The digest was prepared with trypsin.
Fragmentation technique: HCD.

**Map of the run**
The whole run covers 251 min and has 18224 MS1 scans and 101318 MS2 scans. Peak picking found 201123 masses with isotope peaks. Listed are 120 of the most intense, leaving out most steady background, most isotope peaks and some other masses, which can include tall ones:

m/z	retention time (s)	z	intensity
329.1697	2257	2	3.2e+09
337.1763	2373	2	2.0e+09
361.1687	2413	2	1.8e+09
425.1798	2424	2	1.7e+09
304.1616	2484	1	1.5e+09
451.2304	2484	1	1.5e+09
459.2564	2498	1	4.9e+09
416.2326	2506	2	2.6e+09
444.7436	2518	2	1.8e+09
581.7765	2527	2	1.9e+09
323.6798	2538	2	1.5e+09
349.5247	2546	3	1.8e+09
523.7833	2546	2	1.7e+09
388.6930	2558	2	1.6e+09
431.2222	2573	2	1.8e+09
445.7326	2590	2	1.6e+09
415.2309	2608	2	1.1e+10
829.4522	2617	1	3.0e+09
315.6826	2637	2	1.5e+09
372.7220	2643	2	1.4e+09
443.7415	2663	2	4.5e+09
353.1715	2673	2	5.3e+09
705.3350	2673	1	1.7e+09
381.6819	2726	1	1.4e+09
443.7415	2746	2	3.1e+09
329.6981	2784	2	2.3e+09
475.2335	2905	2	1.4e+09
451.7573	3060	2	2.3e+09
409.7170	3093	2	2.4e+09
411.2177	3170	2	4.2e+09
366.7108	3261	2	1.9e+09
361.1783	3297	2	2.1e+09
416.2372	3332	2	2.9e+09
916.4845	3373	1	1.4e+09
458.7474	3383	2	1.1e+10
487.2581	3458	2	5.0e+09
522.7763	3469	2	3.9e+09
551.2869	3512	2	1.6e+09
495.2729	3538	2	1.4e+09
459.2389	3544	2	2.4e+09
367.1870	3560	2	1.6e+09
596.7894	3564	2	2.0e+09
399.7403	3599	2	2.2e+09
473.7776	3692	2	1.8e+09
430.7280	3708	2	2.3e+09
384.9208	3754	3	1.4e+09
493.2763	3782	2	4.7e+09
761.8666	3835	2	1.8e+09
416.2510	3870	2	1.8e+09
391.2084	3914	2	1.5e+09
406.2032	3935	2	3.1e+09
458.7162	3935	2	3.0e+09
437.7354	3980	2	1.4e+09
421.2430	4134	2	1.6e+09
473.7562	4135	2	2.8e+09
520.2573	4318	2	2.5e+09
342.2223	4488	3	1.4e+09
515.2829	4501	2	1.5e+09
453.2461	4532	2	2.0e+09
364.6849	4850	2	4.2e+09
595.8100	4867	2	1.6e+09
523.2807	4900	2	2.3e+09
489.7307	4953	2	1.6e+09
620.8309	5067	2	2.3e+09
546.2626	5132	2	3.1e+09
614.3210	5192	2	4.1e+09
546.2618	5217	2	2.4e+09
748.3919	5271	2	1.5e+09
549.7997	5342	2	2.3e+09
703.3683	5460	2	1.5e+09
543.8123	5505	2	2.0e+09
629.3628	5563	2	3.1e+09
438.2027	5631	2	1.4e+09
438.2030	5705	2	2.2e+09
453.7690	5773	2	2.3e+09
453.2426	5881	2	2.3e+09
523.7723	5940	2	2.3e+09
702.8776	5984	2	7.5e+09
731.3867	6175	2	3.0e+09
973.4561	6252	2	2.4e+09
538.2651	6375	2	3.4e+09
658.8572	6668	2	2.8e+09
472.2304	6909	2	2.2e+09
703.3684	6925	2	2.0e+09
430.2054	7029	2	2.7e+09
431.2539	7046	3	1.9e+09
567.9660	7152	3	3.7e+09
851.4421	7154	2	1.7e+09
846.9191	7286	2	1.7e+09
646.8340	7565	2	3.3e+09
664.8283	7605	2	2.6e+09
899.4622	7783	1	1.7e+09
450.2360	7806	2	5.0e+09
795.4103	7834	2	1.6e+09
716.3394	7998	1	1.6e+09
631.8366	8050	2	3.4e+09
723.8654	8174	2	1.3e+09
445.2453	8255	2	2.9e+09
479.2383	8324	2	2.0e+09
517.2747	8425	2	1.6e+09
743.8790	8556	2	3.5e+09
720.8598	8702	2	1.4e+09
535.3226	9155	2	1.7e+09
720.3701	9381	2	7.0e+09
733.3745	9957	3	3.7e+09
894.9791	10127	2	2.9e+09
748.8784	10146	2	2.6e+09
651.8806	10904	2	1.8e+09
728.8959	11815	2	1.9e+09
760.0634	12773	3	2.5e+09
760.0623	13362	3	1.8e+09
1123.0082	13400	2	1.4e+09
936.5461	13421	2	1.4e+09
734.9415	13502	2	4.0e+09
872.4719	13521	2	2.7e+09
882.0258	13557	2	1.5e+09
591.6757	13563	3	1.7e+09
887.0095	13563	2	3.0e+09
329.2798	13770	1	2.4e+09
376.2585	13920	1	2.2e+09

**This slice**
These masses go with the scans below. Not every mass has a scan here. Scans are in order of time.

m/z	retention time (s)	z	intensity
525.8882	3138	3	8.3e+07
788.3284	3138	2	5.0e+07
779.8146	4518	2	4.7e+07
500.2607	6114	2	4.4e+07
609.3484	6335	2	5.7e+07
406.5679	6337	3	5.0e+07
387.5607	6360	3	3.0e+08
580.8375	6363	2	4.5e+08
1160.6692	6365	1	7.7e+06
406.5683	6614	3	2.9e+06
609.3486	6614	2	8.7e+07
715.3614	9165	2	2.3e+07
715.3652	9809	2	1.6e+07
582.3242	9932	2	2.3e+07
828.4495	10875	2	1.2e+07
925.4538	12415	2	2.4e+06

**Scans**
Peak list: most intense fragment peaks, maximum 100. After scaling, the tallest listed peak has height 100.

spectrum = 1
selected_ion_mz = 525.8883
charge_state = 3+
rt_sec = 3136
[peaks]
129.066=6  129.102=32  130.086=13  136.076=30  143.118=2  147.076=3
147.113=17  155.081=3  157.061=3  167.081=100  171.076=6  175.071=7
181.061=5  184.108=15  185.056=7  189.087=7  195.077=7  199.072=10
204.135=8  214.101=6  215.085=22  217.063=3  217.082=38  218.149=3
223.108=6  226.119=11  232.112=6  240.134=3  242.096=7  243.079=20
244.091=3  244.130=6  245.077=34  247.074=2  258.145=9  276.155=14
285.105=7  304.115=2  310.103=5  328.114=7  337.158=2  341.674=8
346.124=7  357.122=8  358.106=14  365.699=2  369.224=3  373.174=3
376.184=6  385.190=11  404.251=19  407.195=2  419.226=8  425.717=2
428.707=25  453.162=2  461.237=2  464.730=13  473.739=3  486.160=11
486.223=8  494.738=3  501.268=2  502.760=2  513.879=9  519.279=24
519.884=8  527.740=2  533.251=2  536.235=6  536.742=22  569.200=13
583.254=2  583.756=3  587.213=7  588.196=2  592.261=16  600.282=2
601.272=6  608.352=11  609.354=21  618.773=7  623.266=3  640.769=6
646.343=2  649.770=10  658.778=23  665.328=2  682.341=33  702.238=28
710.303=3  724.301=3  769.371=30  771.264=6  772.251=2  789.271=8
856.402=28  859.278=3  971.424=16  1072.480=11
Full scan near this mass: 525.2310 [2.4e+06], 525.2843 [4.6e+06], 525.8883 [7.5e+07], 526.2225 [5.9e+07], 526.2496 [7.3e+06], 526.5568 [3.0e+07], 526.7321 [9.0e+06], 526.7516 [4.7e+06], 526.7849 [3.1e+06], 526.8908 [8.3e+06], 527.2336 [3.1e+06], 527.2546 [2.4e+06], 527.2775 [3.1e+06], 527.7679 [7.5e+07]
Ion assignments: 129.102 = y1-H2O | 130.086 = y1-NH3 | 136.076 = imm. Y | 147.076 = int. SS-CO | 147.113 = y1 | 157.061 = int. SS-H2O | 175.071 = int. SS | 189.087 = int. TD-CO | 199.072 = int. TD-H2O | 217.082 = int. TD | 232.112 = a2 | 242.096 = b2-H2O | 243.079 = b2-NH3 | 244.130 = int. DK | 245.077 = int. DE | 247.074 = int. MD | 258.145 = y2-H2O | 276.155 = y2 | 304.115 = int. TDS | 328.114 = int. DET-H2O | 341.674 = y5^2+ | 346.124 = int. DET | 357.122 = b3-H2O | 358.106 = b3-NH3 | 373.174 = int. DKE | 376.184 = y6-H2O^2+ | 385.190 = y6^2+ | 404.251 = y3 | 407.195 = int. YDK | 428.707 = y7^2+ | 453.162 = int. DSSY | 486.160 = b4-H2O | 486.223 = y8^2+ | 501.268 = y4-H2O | 519.279 = y4 | 519.884 = prec-H2O^3+ | 527.740 = y9-H2O^2+ | 536.235 = int. YDKE | 536.742 = y9^2+ | 587.213 = b5-H2O | 588.196 = b5-NH3 | 592.261 = y10-H2O^2+ | 601.272 = y10^2+ | 649.770 = y11-H2O^2+ | 658.778 = y11^2+ | 682.341 = y5 | 702.238 = b6-H2O | 724.301 = y12^2+ | 769.371 = y6 | 789.271 = b7-H2O | 856.402 = y7 | 971.424 = y8 | 1072.480 = y9
Suggested sequence: QMDETDSSYDKEK, probability 0.99

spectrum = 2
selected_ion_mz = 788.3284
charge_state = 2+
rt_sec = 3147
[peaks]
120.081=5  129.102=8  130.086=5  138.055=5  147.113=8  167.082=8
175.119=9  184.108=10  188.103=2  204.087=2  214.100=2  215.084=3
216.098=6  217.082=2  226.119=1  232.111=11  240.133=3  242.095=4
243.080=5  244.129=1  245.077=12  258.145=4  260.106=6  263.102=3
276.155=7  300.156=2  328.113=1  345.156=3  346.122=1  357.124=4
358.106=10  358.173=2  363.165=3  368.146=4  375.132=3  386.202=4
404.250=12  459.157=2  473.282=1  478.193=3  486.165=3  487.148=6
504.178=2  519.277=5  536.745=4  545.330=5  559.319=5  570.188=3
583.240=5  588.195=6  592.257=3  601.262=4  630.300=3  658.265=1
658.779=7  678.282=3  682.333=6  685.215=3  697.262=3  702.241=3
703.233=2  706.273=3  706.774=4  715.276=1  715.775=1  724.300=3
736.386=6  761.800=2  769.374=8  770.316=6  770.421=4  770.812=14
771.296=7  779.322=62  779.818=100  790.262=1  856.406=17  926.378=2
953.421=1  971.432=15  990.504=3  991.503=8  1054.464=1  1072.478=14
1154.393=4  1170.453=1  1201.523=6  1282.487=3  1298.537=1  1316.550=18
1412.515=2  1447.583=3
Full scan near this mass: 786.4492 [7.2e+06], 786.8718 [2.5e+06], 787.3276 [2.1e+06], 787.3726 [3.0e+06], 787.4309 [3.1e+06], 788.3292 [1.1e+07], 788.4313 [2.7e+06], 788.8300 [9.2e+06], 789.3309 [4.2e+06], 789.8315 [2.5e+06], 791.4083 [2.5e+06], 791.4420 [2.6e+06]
Same neutral mass as scan 1, at another charge and at about the same time. The peaks in common include scan 1's y6, y7, y8, y9, y9^2+, y10^2+, y11^2+ and y12^2+.
Ion assignments: 129.102 = y1-H2O | 130.086 = y1-NH3 | 147.113 = y1 | 217.082 = int. TD | 232.111 = a2 | 242.095 = b2-H2O | 243.080 = b2-NH3 | 244.129 = int. DK | 245.077 = int. DE | 258.145 = y2-H2O | 260.106 = b2 | 276.155 = y2 | 328.113 = int. DET-H2O | 346.122 = int. DET | 357.124 = b3-H2O | 358.106 = b3-NH3 | 375.132 = b3 | 404.250 = y3 | 486.165 = b4-H2O | 487.148 = b4-NH3 | 504.178 = b4 | 519.277 = y4 | 536.745 = y9^2+ | 588.195 = b5-NH3 | 592.257 = y10-H2O^2+ | 601.262 = y10^2+ | 658.779 = y11^2+ | 682.333 = y5 | 702.241 = b6-H2O | 706.273 = b12-H2O^2+ | 706.774 = b12-H2O^2+ isotope | 715.276 = b12^2+ | 715.775 = b12^2+ isotope | 724.300 = y12^2+ | 769.374 = y6 | 779.322 = prec-H2O^2+ | 779.818 = prec-NH3^2+ | 790.262 = b7-NH3 | 856.406 = y7 | 953.421 = y8-H2O | 971.432 = y8 | 1054.464 = y9-H2O | 1072.478 = y9 | 1154.393 = b10-H2O | 1201.523 = y10 | 1282.487 = b11-H2O | 1298.537 = y11-H2O | 1316.550 = y11 | 1412.515 = b12-NH3 | 1447.583 = y12
Suggested sequence: QMDETDSSYDKEK, probability 0.99

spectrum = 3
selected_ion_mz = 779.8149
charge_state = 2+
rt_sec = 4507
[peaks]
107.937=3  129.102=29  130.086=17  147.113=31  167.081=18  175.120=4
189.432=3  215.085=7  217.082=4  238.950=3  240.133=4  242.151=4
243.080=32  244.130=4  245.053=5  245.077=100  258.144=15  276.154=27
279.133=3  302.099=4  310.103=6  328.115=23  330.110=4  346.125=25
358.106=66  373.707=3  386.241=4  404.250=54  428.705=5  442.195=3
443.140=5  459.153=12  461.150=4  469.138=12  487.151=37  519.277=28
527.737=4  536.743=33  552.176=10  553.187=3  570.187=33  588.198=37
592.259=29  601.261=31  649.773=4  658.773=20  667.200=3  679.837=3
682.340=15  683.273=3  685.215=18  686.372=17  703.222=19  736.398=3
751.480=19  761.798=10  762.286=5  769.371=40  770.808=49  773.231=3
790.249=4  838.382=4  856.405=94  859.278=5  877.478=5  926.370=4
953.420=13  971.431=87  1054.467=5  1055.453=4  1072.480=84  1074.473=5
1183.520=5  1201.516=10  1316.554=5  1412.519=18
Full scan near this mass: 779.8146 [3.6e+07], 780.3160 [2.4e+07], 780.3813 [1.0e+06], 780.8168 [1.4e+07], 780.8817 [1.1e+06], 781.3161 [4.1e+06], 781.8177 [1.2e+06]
Compared with scan 2, the neutral mass is about 17.03 Da lighter. Recurring here: scan 2's y7, y8, y9, y9^2+, y10, y10^2+, y11 and y11^2+. Shifted by that mass: that scan's b2 to 243.080, b3 to 358.106, b4 to 487.151.
Ion assignments: 129.102 = y1-H2O | 130.086 = y1-NH3 | 147.113 = y1 | 215.085 = a2 | 217.082 = int. TD | 243.080 = b2 | 244.130 = int. DK | 245.077 = int. DE | 258.144 = y2-H2O | 276.154 = y2 | 328.115 = int. DET-H2O | 330.110 = a3 | 346.125 = int. DET | 358.106 = b3 | 386.241 = y3-H2O | 404.250 = y3 | 428.705 = y7^2+ | 459.153 = a4 | 461.150 = int. DETD | 469.138 = b4-H2O | 487.151 = b4 | 519.277 = y4 | 527.737 = y9-H2O^2+ | 536.743 = y9^2+ | 570.187 = b5-H2O | 588.198 = b5 | 592.259 = y10-H2O^2+ | 601.261 = y10^2+ | 649.773 = y11-H2O^2+ | 658.773 = y11^2+ | 682.340 = y5 | 685.215 = b6-H2O | 703.222 = b6 | 769.371 = y6 | 770.808 = prec-H2O^2+ | 773.231 = b7-NH3 | 790.249 = b7 | 856.405 = y7 | 859.278 = b8-H2O | 953.420 = y8-H2O | 971.431 = y8 | 1054.467 = y9-H2O | 1055.453 = y9-NH3 | 1072.480 = y9 | 1183.520 = y10-H2O | 1201.516 = y10 | 1316.554 = y11 | 1412.519 = b12
Suggested sequence: [Gln->pyro-Glu]-QMDETDSSYDKEK, probability 0.99

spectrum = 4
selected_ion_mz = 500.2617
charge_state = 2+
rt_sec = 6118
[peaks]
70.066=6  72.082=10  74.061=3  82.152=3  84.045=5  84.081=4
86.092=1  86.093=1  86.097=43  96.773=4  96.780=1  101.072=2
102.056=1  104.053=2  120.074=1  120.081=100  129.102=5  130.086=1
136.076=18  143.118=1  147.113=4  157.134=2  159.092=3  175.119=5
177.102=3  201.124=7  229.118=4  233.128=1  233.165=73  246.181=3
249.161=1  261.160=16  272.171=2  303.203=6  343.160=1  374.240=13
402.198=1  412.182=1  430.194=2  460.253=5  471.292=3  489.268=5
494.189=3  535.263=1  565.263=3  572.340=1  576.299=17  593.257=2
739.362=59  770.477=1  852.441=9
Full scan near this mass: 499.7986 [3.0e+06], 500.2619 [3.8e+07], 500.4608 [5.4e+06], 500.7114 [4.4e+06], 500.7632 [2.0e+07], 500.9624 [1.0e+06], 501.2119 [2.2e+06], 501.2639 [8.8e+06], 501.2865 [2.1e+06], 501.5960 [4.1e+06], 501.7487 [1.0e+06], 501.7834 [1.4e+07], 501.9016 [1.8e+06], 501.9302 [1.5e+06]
Ion assignments: 72.082 = imm. V | 84.081 = imm. K-NH3 | 86.097 = imm. L/I | 120.081 = imm. F | 129.102 = y1-H2O | 130.086 = y1-NH3 | 136.076 = imm. Y | 147.113 = y1 | 233.165 = a2 | 246.181 = y2 | 261.160 = b2 | 303.203 = y3 | 343.160 = int. DAGV | 374.240 = y4 | 489.268 = y5 | 576.299 = y6 | 739.362 = y7 | 852.441 = y8
Suggested sequence: FLYSDAGVK, probability 0.99

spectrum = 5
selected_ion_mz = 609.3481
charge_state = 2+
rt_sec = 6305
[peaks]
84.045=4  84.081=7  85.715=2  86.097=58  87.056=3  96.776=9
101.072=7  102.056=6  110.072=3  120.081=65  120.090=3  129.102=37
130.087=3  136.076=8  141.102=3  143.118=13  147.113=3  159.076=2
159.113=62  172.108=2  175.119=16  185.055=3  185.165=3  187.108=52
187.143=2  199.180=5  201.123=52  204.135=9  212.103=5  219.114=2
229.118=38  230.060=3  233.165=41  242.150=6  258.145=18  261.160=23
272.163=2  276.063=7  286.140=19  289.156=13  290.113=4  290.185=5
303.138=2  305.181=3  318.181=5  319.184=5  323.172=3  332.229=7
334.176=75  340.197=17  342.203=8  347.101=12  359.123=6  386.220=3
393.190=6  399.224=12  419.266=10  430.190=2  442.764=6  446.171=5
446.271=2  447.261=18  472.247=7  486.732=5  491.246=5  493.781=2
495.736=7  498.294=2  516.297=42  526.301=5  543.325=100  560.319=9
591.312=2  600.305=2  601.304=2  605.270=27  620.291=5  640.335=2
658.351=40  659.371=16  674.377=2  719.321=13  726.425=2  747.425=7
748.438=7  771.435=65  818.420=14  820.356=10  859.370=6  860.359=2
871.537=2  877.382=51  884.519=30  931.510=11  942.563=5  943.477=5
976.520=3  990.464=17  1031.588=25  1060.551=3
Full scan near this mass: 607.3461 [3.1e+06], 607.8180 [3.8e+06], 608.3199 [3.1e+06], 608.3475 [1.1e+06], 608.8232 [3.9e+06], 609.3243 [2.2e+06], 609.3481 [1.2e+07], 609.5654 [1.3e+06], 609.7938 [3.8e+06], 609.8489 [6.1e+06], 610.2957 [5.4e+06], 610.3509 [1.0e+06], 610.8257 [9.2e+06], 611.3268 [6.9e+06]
Ion assignments: 84.081 = imm. K-NH3 | 86.097 = imm. L/I | 87.056 = imm. N | 120.081 = imm. F | 129.102 = y1-H2O | 130.087 = y1-NH3 | 147.113 = y1 | 159.113 = a2 | 187.108 = b2 | 201.123 = int. ID-CO | 212.103 = int. PN | 229.118 = int. ID | 233.165 = int. FI-CO | 261.160 = int. FI | 332.229 = y2 | 334.176 = b3 | 342.203 = int. IID | 386.220 = y6^2+ | 419.266 = a4 | 442.764 = y7^2+ | 446.271 = y3 | 447.261 = b4 | 516.297 = y8^2+ | 526.301 = y4-NH3 | 543.325 = y4 | 640.335 = y5-H2O | 658.351 = y5 | 771.435 = y6 | 884.519 = y7 | 1031.588 = y8
Suggested sequence: SVFIIDPNK[Carbamidomethyl]K, probability 0.75

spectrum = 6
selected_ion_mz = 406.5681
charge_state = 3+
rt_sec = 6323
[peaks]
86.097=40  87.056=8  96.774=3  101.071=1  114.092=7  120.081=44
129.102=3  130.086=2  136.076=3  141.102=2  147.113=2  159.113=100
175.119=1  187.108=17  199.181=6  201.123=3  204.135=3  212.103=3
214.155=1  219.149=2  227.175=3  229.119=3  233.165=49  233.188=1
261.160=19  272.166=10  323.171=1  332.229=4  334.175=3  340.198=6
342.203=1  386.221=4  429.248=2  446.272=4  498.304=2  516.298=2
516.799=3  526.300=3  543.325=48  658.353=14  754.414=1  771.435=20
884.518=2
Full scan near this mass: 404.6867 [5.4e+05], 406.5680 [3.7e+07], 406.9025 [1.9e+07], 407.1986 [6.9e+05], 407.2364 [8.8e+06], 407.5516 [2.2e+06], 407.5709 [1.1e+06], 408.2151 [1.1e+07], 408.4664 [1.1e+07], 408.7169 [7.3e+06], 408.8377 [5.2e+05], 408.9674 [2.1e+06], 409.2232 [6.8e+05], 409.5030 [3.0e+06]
Ion assignments: 86.097 = imm. L/I | 87.056 = imm. N | 120.081 = imm. F | 129.102 = y1-H2O | 130.086 = y1-NH3 | 147.113 = y1 | 159.113 = a2 | 187.108 = b2 | 199.181 = int. II-CO | 201.123 = int. ID-CO | 212.103 = int. PN | 227.175 = int. II | 229.119 = int. ID | 233.165 = int. FI-CO | 261.160 = int. FI | 272.166 = y4^2+ | 332.229 = y2 | 334.175 = b3 | 342.203 = int. IID | 386.221 = y6^2+ | 429.248 = b4-H2O | 446.272 = y3 | 516.298 = y8^2+ | 526.300 = y4-NH3 | 543.325 = y4 | 658.353 = y5 | 754.414 = b7-H2O | 771.435 = y6 | 884.518 = y7
Suggested sequence: SVFIIDPNK[Carbamidomethyl]K, probability 0.75

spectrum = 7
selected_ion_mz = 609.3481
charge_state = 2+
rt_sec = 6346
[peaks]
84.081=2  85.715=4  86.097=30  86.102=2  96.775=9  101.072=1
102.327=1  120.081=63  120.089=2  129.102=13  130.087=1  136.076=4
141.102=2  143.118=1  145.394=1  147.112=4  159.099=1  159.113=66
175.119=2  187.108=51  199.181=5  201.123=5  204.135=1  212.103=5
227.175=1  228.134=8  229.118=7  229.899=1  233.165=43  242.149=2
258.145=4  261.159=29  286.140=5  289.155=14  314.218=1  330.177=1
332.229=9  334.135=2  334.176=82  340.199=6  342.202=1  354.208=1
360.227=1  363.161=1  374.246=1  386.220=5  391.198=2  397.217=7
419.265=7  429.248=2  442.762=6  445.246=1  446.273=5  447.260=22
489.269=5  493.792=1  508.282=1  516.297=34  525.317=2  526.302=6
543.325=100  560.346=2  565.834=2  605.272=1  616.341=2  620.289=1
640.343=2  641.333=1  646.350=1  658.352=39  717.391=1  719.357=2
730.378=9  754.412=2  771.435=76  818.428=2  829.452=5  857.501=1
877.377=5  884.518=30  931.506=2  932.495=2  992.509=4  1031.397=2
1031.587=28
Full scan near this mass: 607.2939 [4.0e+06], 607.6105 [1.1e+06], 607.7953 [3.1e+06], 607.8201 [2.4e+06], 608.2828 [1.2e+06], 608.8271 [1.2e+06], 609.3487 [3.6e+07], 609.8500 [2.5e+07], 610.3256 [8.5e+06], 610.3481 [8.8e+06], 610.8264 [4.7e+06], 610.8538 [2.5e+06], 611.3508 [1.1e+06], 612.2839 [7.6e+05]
Ion assignments: 84.081 = imm. K-NH3 | 86.097 = imm. L/I | 120.081 = imm. F | 129.102 = y1-H2O | 130.087 = y1-NH3 | 147.112 = y1 | 159.113 = a2 | 187.108 = b2 | 199.181 = int. II-CO | 201.123 = int. ID-CO | 212.103 = int. PN | 227.175 = int. II | 229.118 = int. ID | 233.165 = int. FI-CO | 261.159 = int. FI | 314.218 = y2-H2O | 332.229 = y2 | 334.176 = b3 | 342.202 = int. IID | 360.227 = int. VFI | 374.246 = int. FII | 386.220 = y6^2+ | 397.217 = int. PNK[Carbamidomethyl] | 419.265 = a4 | 429.248 = b4-H2O | 442.762 = y7^2+ | 446.273 = y3 | 447.260 = b4 | 489.269 = int. FIID | 516.297 = y8^2+ | 525.317 = y4-H2O | 526.302 = y4-NH3 | 543.325 = y4 | 560.346 = b5 | 565.834 = y9^2+ | 640.343 = y5-H2O | 658.352 = y5 | 754.412 = b7-H2O | 771.435 = y6 | 884.518 = y7 | 1031.587 = y8
Suggested sequence: SVFIIDPNK[Carbamidomethyl]K, probability 0.75

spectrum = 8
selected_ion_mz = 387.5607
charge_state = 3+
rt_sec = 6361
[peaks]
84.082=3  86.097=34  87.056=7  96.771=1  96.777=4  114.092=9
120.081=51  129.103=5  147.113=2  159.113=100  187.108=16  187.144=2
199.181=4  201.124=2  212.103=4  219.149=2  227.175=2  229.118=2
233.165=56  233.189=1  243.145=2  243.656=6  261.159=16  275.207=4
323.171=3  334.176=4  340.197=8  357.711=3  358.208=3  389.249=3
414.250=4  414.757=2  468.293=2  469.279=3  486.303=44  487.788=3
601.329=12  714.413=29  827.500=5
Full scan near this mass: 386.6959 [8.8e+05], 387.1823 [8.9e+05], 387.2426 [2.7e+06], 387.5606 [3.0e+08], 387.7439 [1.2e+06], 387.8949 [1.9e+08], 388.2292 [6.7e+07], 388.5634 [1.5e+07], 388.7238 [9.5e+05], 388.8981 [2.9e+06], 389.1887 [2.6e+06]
Ion assignments: 84.082 = imm. K-NH3 | 86.097 = imm. L/I | 87.056 = imm. N | 120.081 = imm. F | 129.103 = y1-H2O | 147.113 = y1 | 159.113 = a2 | 187.108 = b2 | 199.181 = int. II-CO | 201.124 = int. ID-CO | 212.103 = int. PN | 227.175 = int. II | 229.118 = int. ID | 233.165 = int. FI-CO | 243.145 = int. NK | 243.656 = y4^2+ | 261.159 = int. FI | 275.207 = y2 | 334.176 = b3 | 340.197 = int. PNK | 357.711 = y6^2+ | 389.249 = y3 | 414.250 = y7^2+ | 468.293 = y4-H2O | 469.279 = y4-NH3 | 486.303 = y4 | 487.788 = y8^2+ | 601.329 = y5 | 714.413 = y6 | 827.500 = y7
Suggested sequence: SVFIIDPNKK, probability 0.99

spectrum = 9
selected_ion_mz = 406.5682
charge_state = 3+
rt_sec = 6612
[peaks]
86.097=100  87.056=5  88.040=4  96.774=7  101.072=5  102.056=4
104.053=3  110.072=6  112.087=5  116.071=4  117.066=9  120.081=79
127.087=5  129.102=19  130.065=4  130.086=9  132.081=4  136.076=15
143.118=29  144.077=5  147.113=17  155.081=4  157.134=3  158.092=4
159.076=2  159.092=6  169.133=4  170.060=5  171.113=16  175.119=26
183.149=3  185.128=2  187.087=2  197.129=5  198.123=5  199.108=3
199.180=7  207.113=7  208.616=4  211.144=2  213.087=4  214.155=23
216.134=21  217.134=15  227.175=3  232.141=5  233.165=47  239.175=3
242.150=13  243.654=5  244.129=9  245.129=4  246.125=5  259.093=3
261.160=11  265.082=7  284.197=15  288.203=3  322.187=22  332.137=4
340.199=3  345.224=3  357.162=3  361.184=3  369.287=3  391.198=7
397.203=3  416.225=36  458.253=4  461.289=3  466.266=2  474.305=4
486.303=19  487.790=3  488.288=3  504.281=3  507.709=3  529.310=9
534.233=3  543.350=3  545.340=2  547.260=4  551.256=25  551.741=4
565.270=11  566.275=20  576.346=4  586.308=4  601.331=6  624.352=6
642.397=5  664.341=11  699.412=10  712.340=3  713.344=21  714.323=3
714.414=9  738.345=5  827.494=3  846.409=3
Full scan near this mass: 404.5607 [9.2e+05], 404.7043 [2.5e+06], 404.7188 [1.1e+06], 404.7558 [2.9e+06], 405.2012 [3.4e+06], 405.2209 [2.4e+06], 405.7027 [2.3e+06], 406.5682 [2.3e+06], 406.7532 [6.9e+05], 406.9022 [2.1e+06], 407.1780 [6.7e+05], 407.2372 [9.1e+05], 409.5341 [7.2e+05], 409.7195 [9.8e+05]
Relative to scan 8, the neutral mass is about 57.02 Da heavier. The peaks in common include scan 8's y1, y4, y4^2+, y5, y6, y7 and y8^2+. Shifted by that mass: that scan's b2 to 244.129, b3 to 391.198.
Ion assignments: 86.097 = imm. L/I | 87.056 = imm. N | 88.040 = imm. D | 117.066 = a1 | 120.081 = imm. F | 129.102 = y1-H2O | 130.086 = y1-NH3 | 147.113 = y1 | 216.134 = a2 | 243.654 = y4^2+ | 244.129 = b2 | 340.199 = int. PNK | 391.198 = b3 | 486.303 = y4 | 487.790 = y8^2+ | 504.281 = b4 | 601.331 = y5 | 714.414 = y6 | 827.494 = y7
Suggested sequence: [Carbamidomethyl]-SVFIIDPNKK, probability 0.65

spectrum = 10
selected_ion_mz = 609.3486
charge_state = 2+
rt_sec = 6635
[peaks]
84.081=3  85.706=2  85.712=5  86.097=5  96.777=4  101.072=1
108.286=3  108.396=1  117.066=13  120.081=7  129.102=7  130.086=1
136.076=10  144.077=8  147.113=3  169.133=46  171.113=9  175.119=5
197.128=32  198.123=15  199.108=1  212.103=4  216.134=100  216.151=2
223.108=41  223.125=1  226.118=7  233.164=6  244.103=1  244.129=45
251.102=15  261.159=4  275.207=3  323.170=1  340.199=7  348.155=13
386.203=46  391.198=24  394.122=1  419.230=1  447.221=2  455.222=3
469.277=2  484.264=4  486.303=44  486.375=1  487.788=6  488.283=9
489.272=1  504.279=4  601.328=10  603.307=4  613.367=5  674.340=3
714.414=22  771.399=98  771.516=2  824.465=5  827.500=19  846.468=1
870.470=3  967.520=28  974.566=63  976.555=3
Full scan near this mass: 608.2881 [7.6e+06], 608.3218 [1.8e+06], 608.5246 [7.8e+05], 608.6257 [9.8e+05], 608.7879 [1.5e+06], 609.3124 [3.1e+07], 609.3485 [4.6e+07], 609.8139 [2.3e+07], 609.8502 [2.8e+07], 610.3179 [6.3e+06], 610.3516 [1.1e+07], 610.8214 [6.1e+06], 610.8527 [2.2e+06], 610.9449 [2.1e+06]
Compared with scan 8, the neutral mass is about 57.02 Da heavier. The peaks in common include scan 8's y1, y2, y4, y5, y6, y7 and y8^2+. Moved by the same mass: scan 8's b2 to 244.129, b3 to 391.198.
Ion assignments: 84.081 = imm. K-NH3 | 86.097 = imm. L/I | 117.066 = a1 | 120.081 = imm. F | 129.102 = y1-H2O | 130.086 = y1-NH3 | 147.113 = y1 | 212.103 = int. PN | 216.134 = a2 | 226.118 = b2-H2O | 233.164 = int. FI-CO | 244.129 = b2 | 261.159 = int. FI | 275.207 = y2 | 340.199 = int. PNK | 391.198 = b3 | 455.222 = int. DPNK | 469.277 = y4-NH3 | 486.303 = y4 | 487.788 = y8^2+ | 489.272 = int. FIID | 504.279 = b4 | 601.328 = y5 | 714.414 = y6 | 827.500 = y7 | 974.566 = y8
Suggested sequence: [Carbamidomethyl]-SVFIIDPNKK, probability 0.60

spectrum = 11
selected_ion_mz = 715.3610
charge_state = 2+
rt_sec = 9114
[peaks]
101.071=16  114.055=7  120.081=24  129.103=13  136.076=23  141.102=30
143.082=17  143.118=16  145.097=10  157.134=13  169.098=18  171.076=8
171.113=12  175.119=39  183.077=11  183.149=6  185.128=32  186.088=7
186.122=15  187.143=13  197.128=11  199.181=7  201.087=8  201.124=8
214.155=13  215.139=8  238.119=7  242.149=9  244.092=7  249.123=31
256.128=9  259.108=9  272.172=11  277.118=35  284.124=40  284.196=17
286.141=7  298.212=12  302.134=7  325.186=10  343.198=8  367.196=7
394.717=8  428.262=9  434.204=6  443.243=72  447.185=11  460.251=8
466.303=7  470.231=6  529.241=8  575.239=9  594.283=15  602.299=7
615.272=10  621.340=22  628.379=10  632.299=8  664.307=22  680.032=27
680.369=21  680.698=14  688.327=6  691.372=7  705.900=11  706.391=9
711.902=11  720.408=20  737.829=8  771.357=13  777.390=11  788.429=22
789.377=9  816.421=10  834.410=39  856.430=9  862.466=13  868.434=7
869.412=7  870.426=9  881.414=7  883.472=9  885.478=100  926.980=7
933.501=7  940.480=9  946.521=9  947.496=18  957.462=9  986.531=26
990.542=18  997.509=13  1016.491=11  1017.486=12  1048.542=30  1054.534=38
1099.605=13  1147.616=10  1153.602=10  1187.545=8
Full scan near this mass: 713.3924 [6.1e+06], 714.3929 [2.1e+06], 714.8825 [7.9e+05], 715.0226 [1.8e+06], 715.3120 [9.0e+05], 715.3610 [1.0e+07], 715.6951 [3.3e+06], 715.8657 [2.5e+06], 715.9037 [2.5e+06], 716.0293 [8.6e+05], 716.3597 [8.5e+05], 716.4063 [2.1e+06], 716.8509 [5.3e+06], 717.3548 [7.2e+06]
Ion assignments: 120.081 = imm. F | 136.076 = imm. Y | 175.119 = y1 | 249.123 = a2 | 259.108 = b2-H2O | 277.118 = b2 | 529.241 = b6-H2O | 621.340 = y5 | 720.408 = y6 | 883.472 = y7 | 990.542 = y10-CH4SO | 997.509 = y9 | 1054.534 = y10 | 1153.602 = y11
Suggested sequence: EFVGGGYVTVM[Oxidation]VR, probability 0.99

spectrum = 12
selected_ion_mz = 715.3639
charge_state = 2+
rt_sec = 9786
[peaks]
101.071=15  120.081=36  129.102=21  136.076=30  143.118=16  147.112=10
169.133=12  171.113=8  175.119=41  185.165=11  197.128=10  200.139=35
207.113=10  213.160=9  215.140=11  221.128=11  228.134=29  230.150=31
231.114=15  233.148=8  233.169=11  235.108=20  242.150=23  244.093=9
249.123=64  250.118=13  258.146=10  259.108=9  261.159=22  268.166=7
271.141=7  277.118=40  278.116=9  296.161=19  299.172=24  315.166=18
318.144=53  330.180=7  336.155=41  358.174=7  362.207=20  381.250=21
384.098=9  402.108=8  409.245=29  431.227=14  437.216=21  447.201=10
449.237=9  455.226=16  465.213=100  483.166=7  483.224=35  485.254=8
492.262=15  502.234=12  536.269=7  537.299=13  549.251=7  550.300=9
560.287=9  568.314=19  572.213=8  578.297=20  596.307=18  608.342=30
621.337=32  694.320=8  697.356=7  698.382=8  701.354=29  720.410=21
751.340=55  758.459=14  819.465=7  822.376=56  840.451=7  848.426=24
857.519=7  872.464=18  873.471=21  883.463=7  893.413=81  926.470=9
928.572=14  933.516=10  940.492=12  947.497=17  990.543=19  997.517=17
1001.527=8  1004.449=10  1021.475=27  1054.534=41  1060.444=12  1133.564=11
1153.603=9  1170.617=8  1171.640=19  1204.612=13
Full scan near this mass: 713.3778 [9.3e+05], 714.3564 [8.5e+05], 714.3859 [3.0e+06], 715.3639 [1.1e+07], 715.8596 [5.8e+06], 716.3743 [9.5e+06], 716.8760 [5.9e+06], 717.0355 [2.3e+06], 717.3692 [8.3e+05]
Same precursor as scan 11, but 11 min later. Shared peaks include that scan's b2, y1, y5, y6, y7, y9, y10 and y11.
Ion assignments: 120.081 = imm. F | 136.076 = imm. Y | 175.119 = y1 | 249.123 = a2 | 259.108 = b2-H2O | 277.118 = b2 | 358.174 = b3-H2O | 621.337 = y5 | 720.410 = y6 | 883.463 = y7 | 933.516 = y9-CH4SO | 940.492 = y8 | 997.517 = y9 | 1054.534 = y10 | 1153.603 = y11
Suggested sequence: EFVGGGYVTVM[Oxidation]VR, probability 0.99

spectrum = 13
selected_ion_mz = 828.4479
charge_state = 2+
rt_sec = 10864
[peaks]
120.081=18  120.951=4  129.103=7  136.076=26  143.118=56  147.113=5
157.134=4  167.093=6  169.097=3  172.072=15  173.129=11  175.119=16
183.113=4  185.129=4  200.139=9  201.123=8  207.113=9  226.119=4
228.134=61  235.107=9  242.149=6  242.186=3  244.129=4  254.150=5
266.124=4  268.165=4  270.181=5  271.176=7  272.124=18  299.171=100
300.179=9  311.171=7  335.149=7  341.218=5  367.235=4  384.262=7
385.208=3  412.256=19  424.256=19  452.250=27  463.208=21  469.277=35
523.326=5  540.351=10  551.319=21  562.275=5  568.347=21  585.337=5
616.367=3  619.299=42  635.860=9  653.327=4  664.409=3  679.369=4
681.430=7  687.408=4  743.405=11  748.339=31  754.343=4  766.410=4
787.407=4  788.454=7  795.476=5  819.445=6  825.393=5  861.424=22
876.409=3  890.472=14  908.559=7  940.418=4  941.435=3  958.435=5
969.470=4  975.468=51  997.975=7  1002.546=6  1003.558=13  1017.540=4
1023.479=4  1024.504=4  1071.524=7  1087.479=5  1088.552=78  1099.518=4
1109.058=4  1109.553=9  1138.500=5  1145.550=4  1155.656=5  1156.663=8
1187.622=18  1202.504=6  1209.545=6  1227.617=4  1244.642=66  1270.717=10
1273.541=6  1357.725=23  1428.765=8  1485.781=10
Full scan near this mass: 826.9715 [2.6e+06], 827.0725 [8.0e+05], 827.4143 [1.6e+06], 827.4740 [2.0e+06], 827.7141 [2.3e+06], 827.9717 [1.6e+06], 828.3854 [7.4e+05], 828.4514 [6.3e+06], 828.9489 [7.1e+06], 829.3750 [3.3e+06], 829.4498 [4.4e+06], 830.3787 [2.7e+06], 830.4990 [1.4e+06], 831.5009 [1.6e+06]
Ion assignments: 143.118 = a1 | 157.134 = int. AL-CO | 175.119 = y1 | 185.129 = int. AL | 200.139 = a2 | 228.134 = b2 | 242.149 = int. GAL | 270.181 = int. LGV | 271.176 = a3 | 299.171 = b3 | 335.149 = y2 | 341.218 = int. LNL | 384.262 = a4 | 412.256 = b4 | 463.208 = y3 | 469.277 = b5 | 540.351 = a6 | 562.275 = y4 | 568.347 = b6 | 619.299 = y5 | 679.369 = y12^2+ | 681.430 = b7 | 748.339 = y6 | 795.476 = b8 | 819.445 = prec-H2O^2+ | 861.424 = y7 | 908.559 = b9 | 958.435 = y8-NH3 | 975.468 = y8 | 1071.524 = y9-NH3 | 1088.552 = y9 | 1187.622 = y10 | 1227.617 = y11-NH3 | 1244.642 = y11 | 1357.725 = y12 | 1428.765 = y13 | 1485.781 = y14
Suggested sequence: [Carbamidomethyl]-LGALGVLNLEGVQC[Carbamidomethyl]R, probability 0.75

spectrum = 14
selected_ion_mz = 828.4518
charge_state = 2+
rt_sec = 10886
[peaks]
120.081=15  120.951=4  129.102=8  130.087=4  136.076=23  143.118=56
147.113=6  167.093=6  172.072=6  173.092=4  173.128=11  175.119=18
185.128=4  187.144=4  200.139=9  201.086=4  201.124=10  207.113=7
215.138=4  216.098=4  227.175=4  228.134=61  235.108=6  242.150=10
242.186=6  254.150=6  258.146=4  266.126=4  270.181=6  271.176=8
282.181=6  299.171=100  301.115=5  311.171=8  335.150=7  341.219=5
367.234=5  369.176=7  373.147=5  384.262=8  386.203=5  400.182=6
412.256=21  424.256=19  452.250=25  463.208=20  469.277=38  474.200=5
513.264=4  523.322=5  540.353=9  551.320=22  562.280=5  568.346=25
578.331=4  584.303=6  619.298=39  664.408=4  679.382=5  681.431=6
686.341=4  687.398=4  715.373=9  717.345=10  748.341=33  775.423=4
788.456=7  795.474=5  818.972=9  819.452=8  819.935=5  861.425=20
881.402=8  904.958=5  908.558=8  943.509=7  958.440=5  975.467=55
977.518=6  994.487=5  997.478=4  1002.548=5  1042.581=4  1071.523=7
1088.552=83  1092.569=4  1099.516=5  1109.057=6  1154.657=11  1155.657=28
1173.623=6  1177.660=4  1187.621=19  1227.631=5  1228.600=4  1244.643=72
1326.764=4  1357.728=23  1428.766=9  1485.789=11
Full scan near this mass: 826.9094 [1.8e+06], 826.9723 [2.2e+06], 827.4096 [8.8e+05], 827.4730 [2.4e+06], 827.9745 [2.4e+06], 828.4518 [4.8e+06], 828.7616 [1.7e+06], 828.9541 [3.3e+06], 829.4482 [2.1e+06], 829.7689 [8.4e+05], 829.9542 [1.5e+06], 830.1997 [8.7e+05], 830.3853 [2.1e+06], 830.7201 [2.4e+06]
Ion assignments: 143.118 = a1 | 175.119 = y1 | 185.128 = int. AL | 200.139 = a2 | 228.134 = b2 | 242.150 = int. GAL | 270.181 = int. LGV | 271.176 = a3 | 299.171 = b3 | 335.150 = y2 | 341.219 = int. LNL | 384.262 = a4 | 412.256 = b4 | 463.208 = y3 | 469.277 = b5 | 540.353 = a6 | 562.280 = y4 | 568.346 = b6 | 619.298 = y5 | 681.431 = b7 | 748.341 = y6 | 795.474 = b8 | 819.935 = prec-NH3^2+ | 861.425 = y7 | 908.558 = b9 | 958.440 = y8-NH3 | 975.467 = y8 | 1071.523 = y9-NH3 | 1088.552 = y9 | 1187.621 = y10 | 1244.643 = y11 | 1357.728 = y12 | 1428.766 = y13 | 1485.789 = y14
Suggested sequence: [Carbamidomethyl]-LGALGVLNLEGVQC[Carbamidomethyl]R, probability 0.80

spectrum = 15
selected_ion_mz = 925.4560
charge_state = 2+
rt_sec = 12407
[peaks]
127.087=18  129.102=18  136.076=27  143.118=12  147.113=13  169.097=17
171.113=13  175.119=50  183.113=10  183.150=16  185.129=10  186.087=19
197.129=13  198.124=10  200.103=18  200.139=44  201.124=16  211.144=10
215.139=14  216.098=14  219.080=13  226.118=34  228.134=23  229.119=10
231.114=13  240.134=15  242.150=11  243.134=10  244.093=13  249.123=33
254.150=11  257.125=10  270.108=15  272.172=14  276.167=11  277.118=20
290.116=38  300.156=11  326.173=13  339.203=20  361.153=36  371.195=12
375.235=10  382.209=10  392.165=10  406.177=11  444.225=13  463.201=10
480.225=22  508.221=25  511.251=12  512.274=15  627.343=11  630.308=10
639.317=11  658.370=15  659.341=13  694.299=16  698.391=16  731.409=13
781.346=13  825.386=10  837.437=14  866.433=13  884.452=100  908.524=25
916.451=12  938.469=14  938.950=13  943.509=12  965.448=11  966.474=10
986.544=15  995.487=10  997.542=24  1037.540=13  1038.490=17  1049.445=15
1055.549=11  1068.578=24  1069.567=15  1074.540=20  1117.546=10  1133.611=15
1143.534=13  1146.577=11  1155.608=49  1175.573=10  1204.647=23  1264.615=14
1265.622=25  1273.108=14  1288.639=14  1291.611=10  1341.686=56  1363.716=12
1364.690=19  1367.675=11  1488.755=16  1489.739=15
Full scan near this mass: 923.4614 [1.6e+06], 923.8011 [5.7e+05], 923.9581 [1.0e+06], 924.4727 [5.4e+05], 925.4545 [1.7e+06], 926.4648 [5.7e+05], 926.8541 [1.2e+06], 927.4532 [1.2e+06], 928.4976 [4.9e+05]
Ion assignments: 129.102 = y1-H2O | 136.076 = imm. Y | 147.113 = y1 | 226.118 = b3-CH4SO | 290.116 = b3 | 339.203 = int. LPQ | 361.153 = b4 | 444.225 = b5-CH4SO | 480.225 = a5 | 508.221 = b5 | 512.274 = y4 | 630.308 = b6-CH4SO | 659.341 = y5 | 694.299 = b6 | 781.346 = b7 | 866.433 = y7-H2O | 884.452 = y7 | 916.451 = prec-NH3^2+ | 965.448 = b9 | 997.542 = y8 | 1068.578 = y9 | 1155.608 = y10 | 1341.686 = y11 | 1488.755 = y12
Suggested sequence: AAM[Oxidation]AFWSALPQFTYTK at M+1, probability 0.99

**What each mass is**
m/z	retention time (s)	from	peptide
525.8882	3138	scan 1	QMDETDSSYDKEK
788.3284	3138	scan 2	QMDETDSSYDKEK
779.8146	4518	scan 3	[Gln->pyro-Glu]-QMDETDSSYDKEK
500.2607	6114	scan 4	FLYSDAGVK
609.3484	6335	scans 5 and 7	SVFIIDPNK[Carbamidomethyl]K (uncertain)
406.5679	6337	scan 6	SVFIIDPNK[Carbamidomethyl]K (uncertain)
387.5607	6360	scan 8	SVFIIDPNKK
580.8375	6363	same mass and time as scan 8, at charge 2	SVFIIDPNKK
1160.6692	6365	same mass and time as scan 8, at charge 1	SVFIIDPNKK
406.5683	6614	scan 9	[Carbamidomethyl]-SVFIIDPNKK (uncertain)
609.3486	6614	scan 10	[Carbamidomethyl]-SVFIIDPNKK (uncertain)
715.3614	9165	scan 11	EFVGGGYVTVM[Oxidation]VR
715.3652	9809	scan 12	EFVGGGYVTVM[Oxidation]VR
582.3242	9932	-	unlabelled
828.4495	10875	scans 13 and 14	[Carbamidomethyl]-LGALGVLNLEGVQC[Carbamidomethyl]R (uncertain)
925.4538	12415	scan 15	AAM[Oxidation]AFWSALPQFTYTK at M+1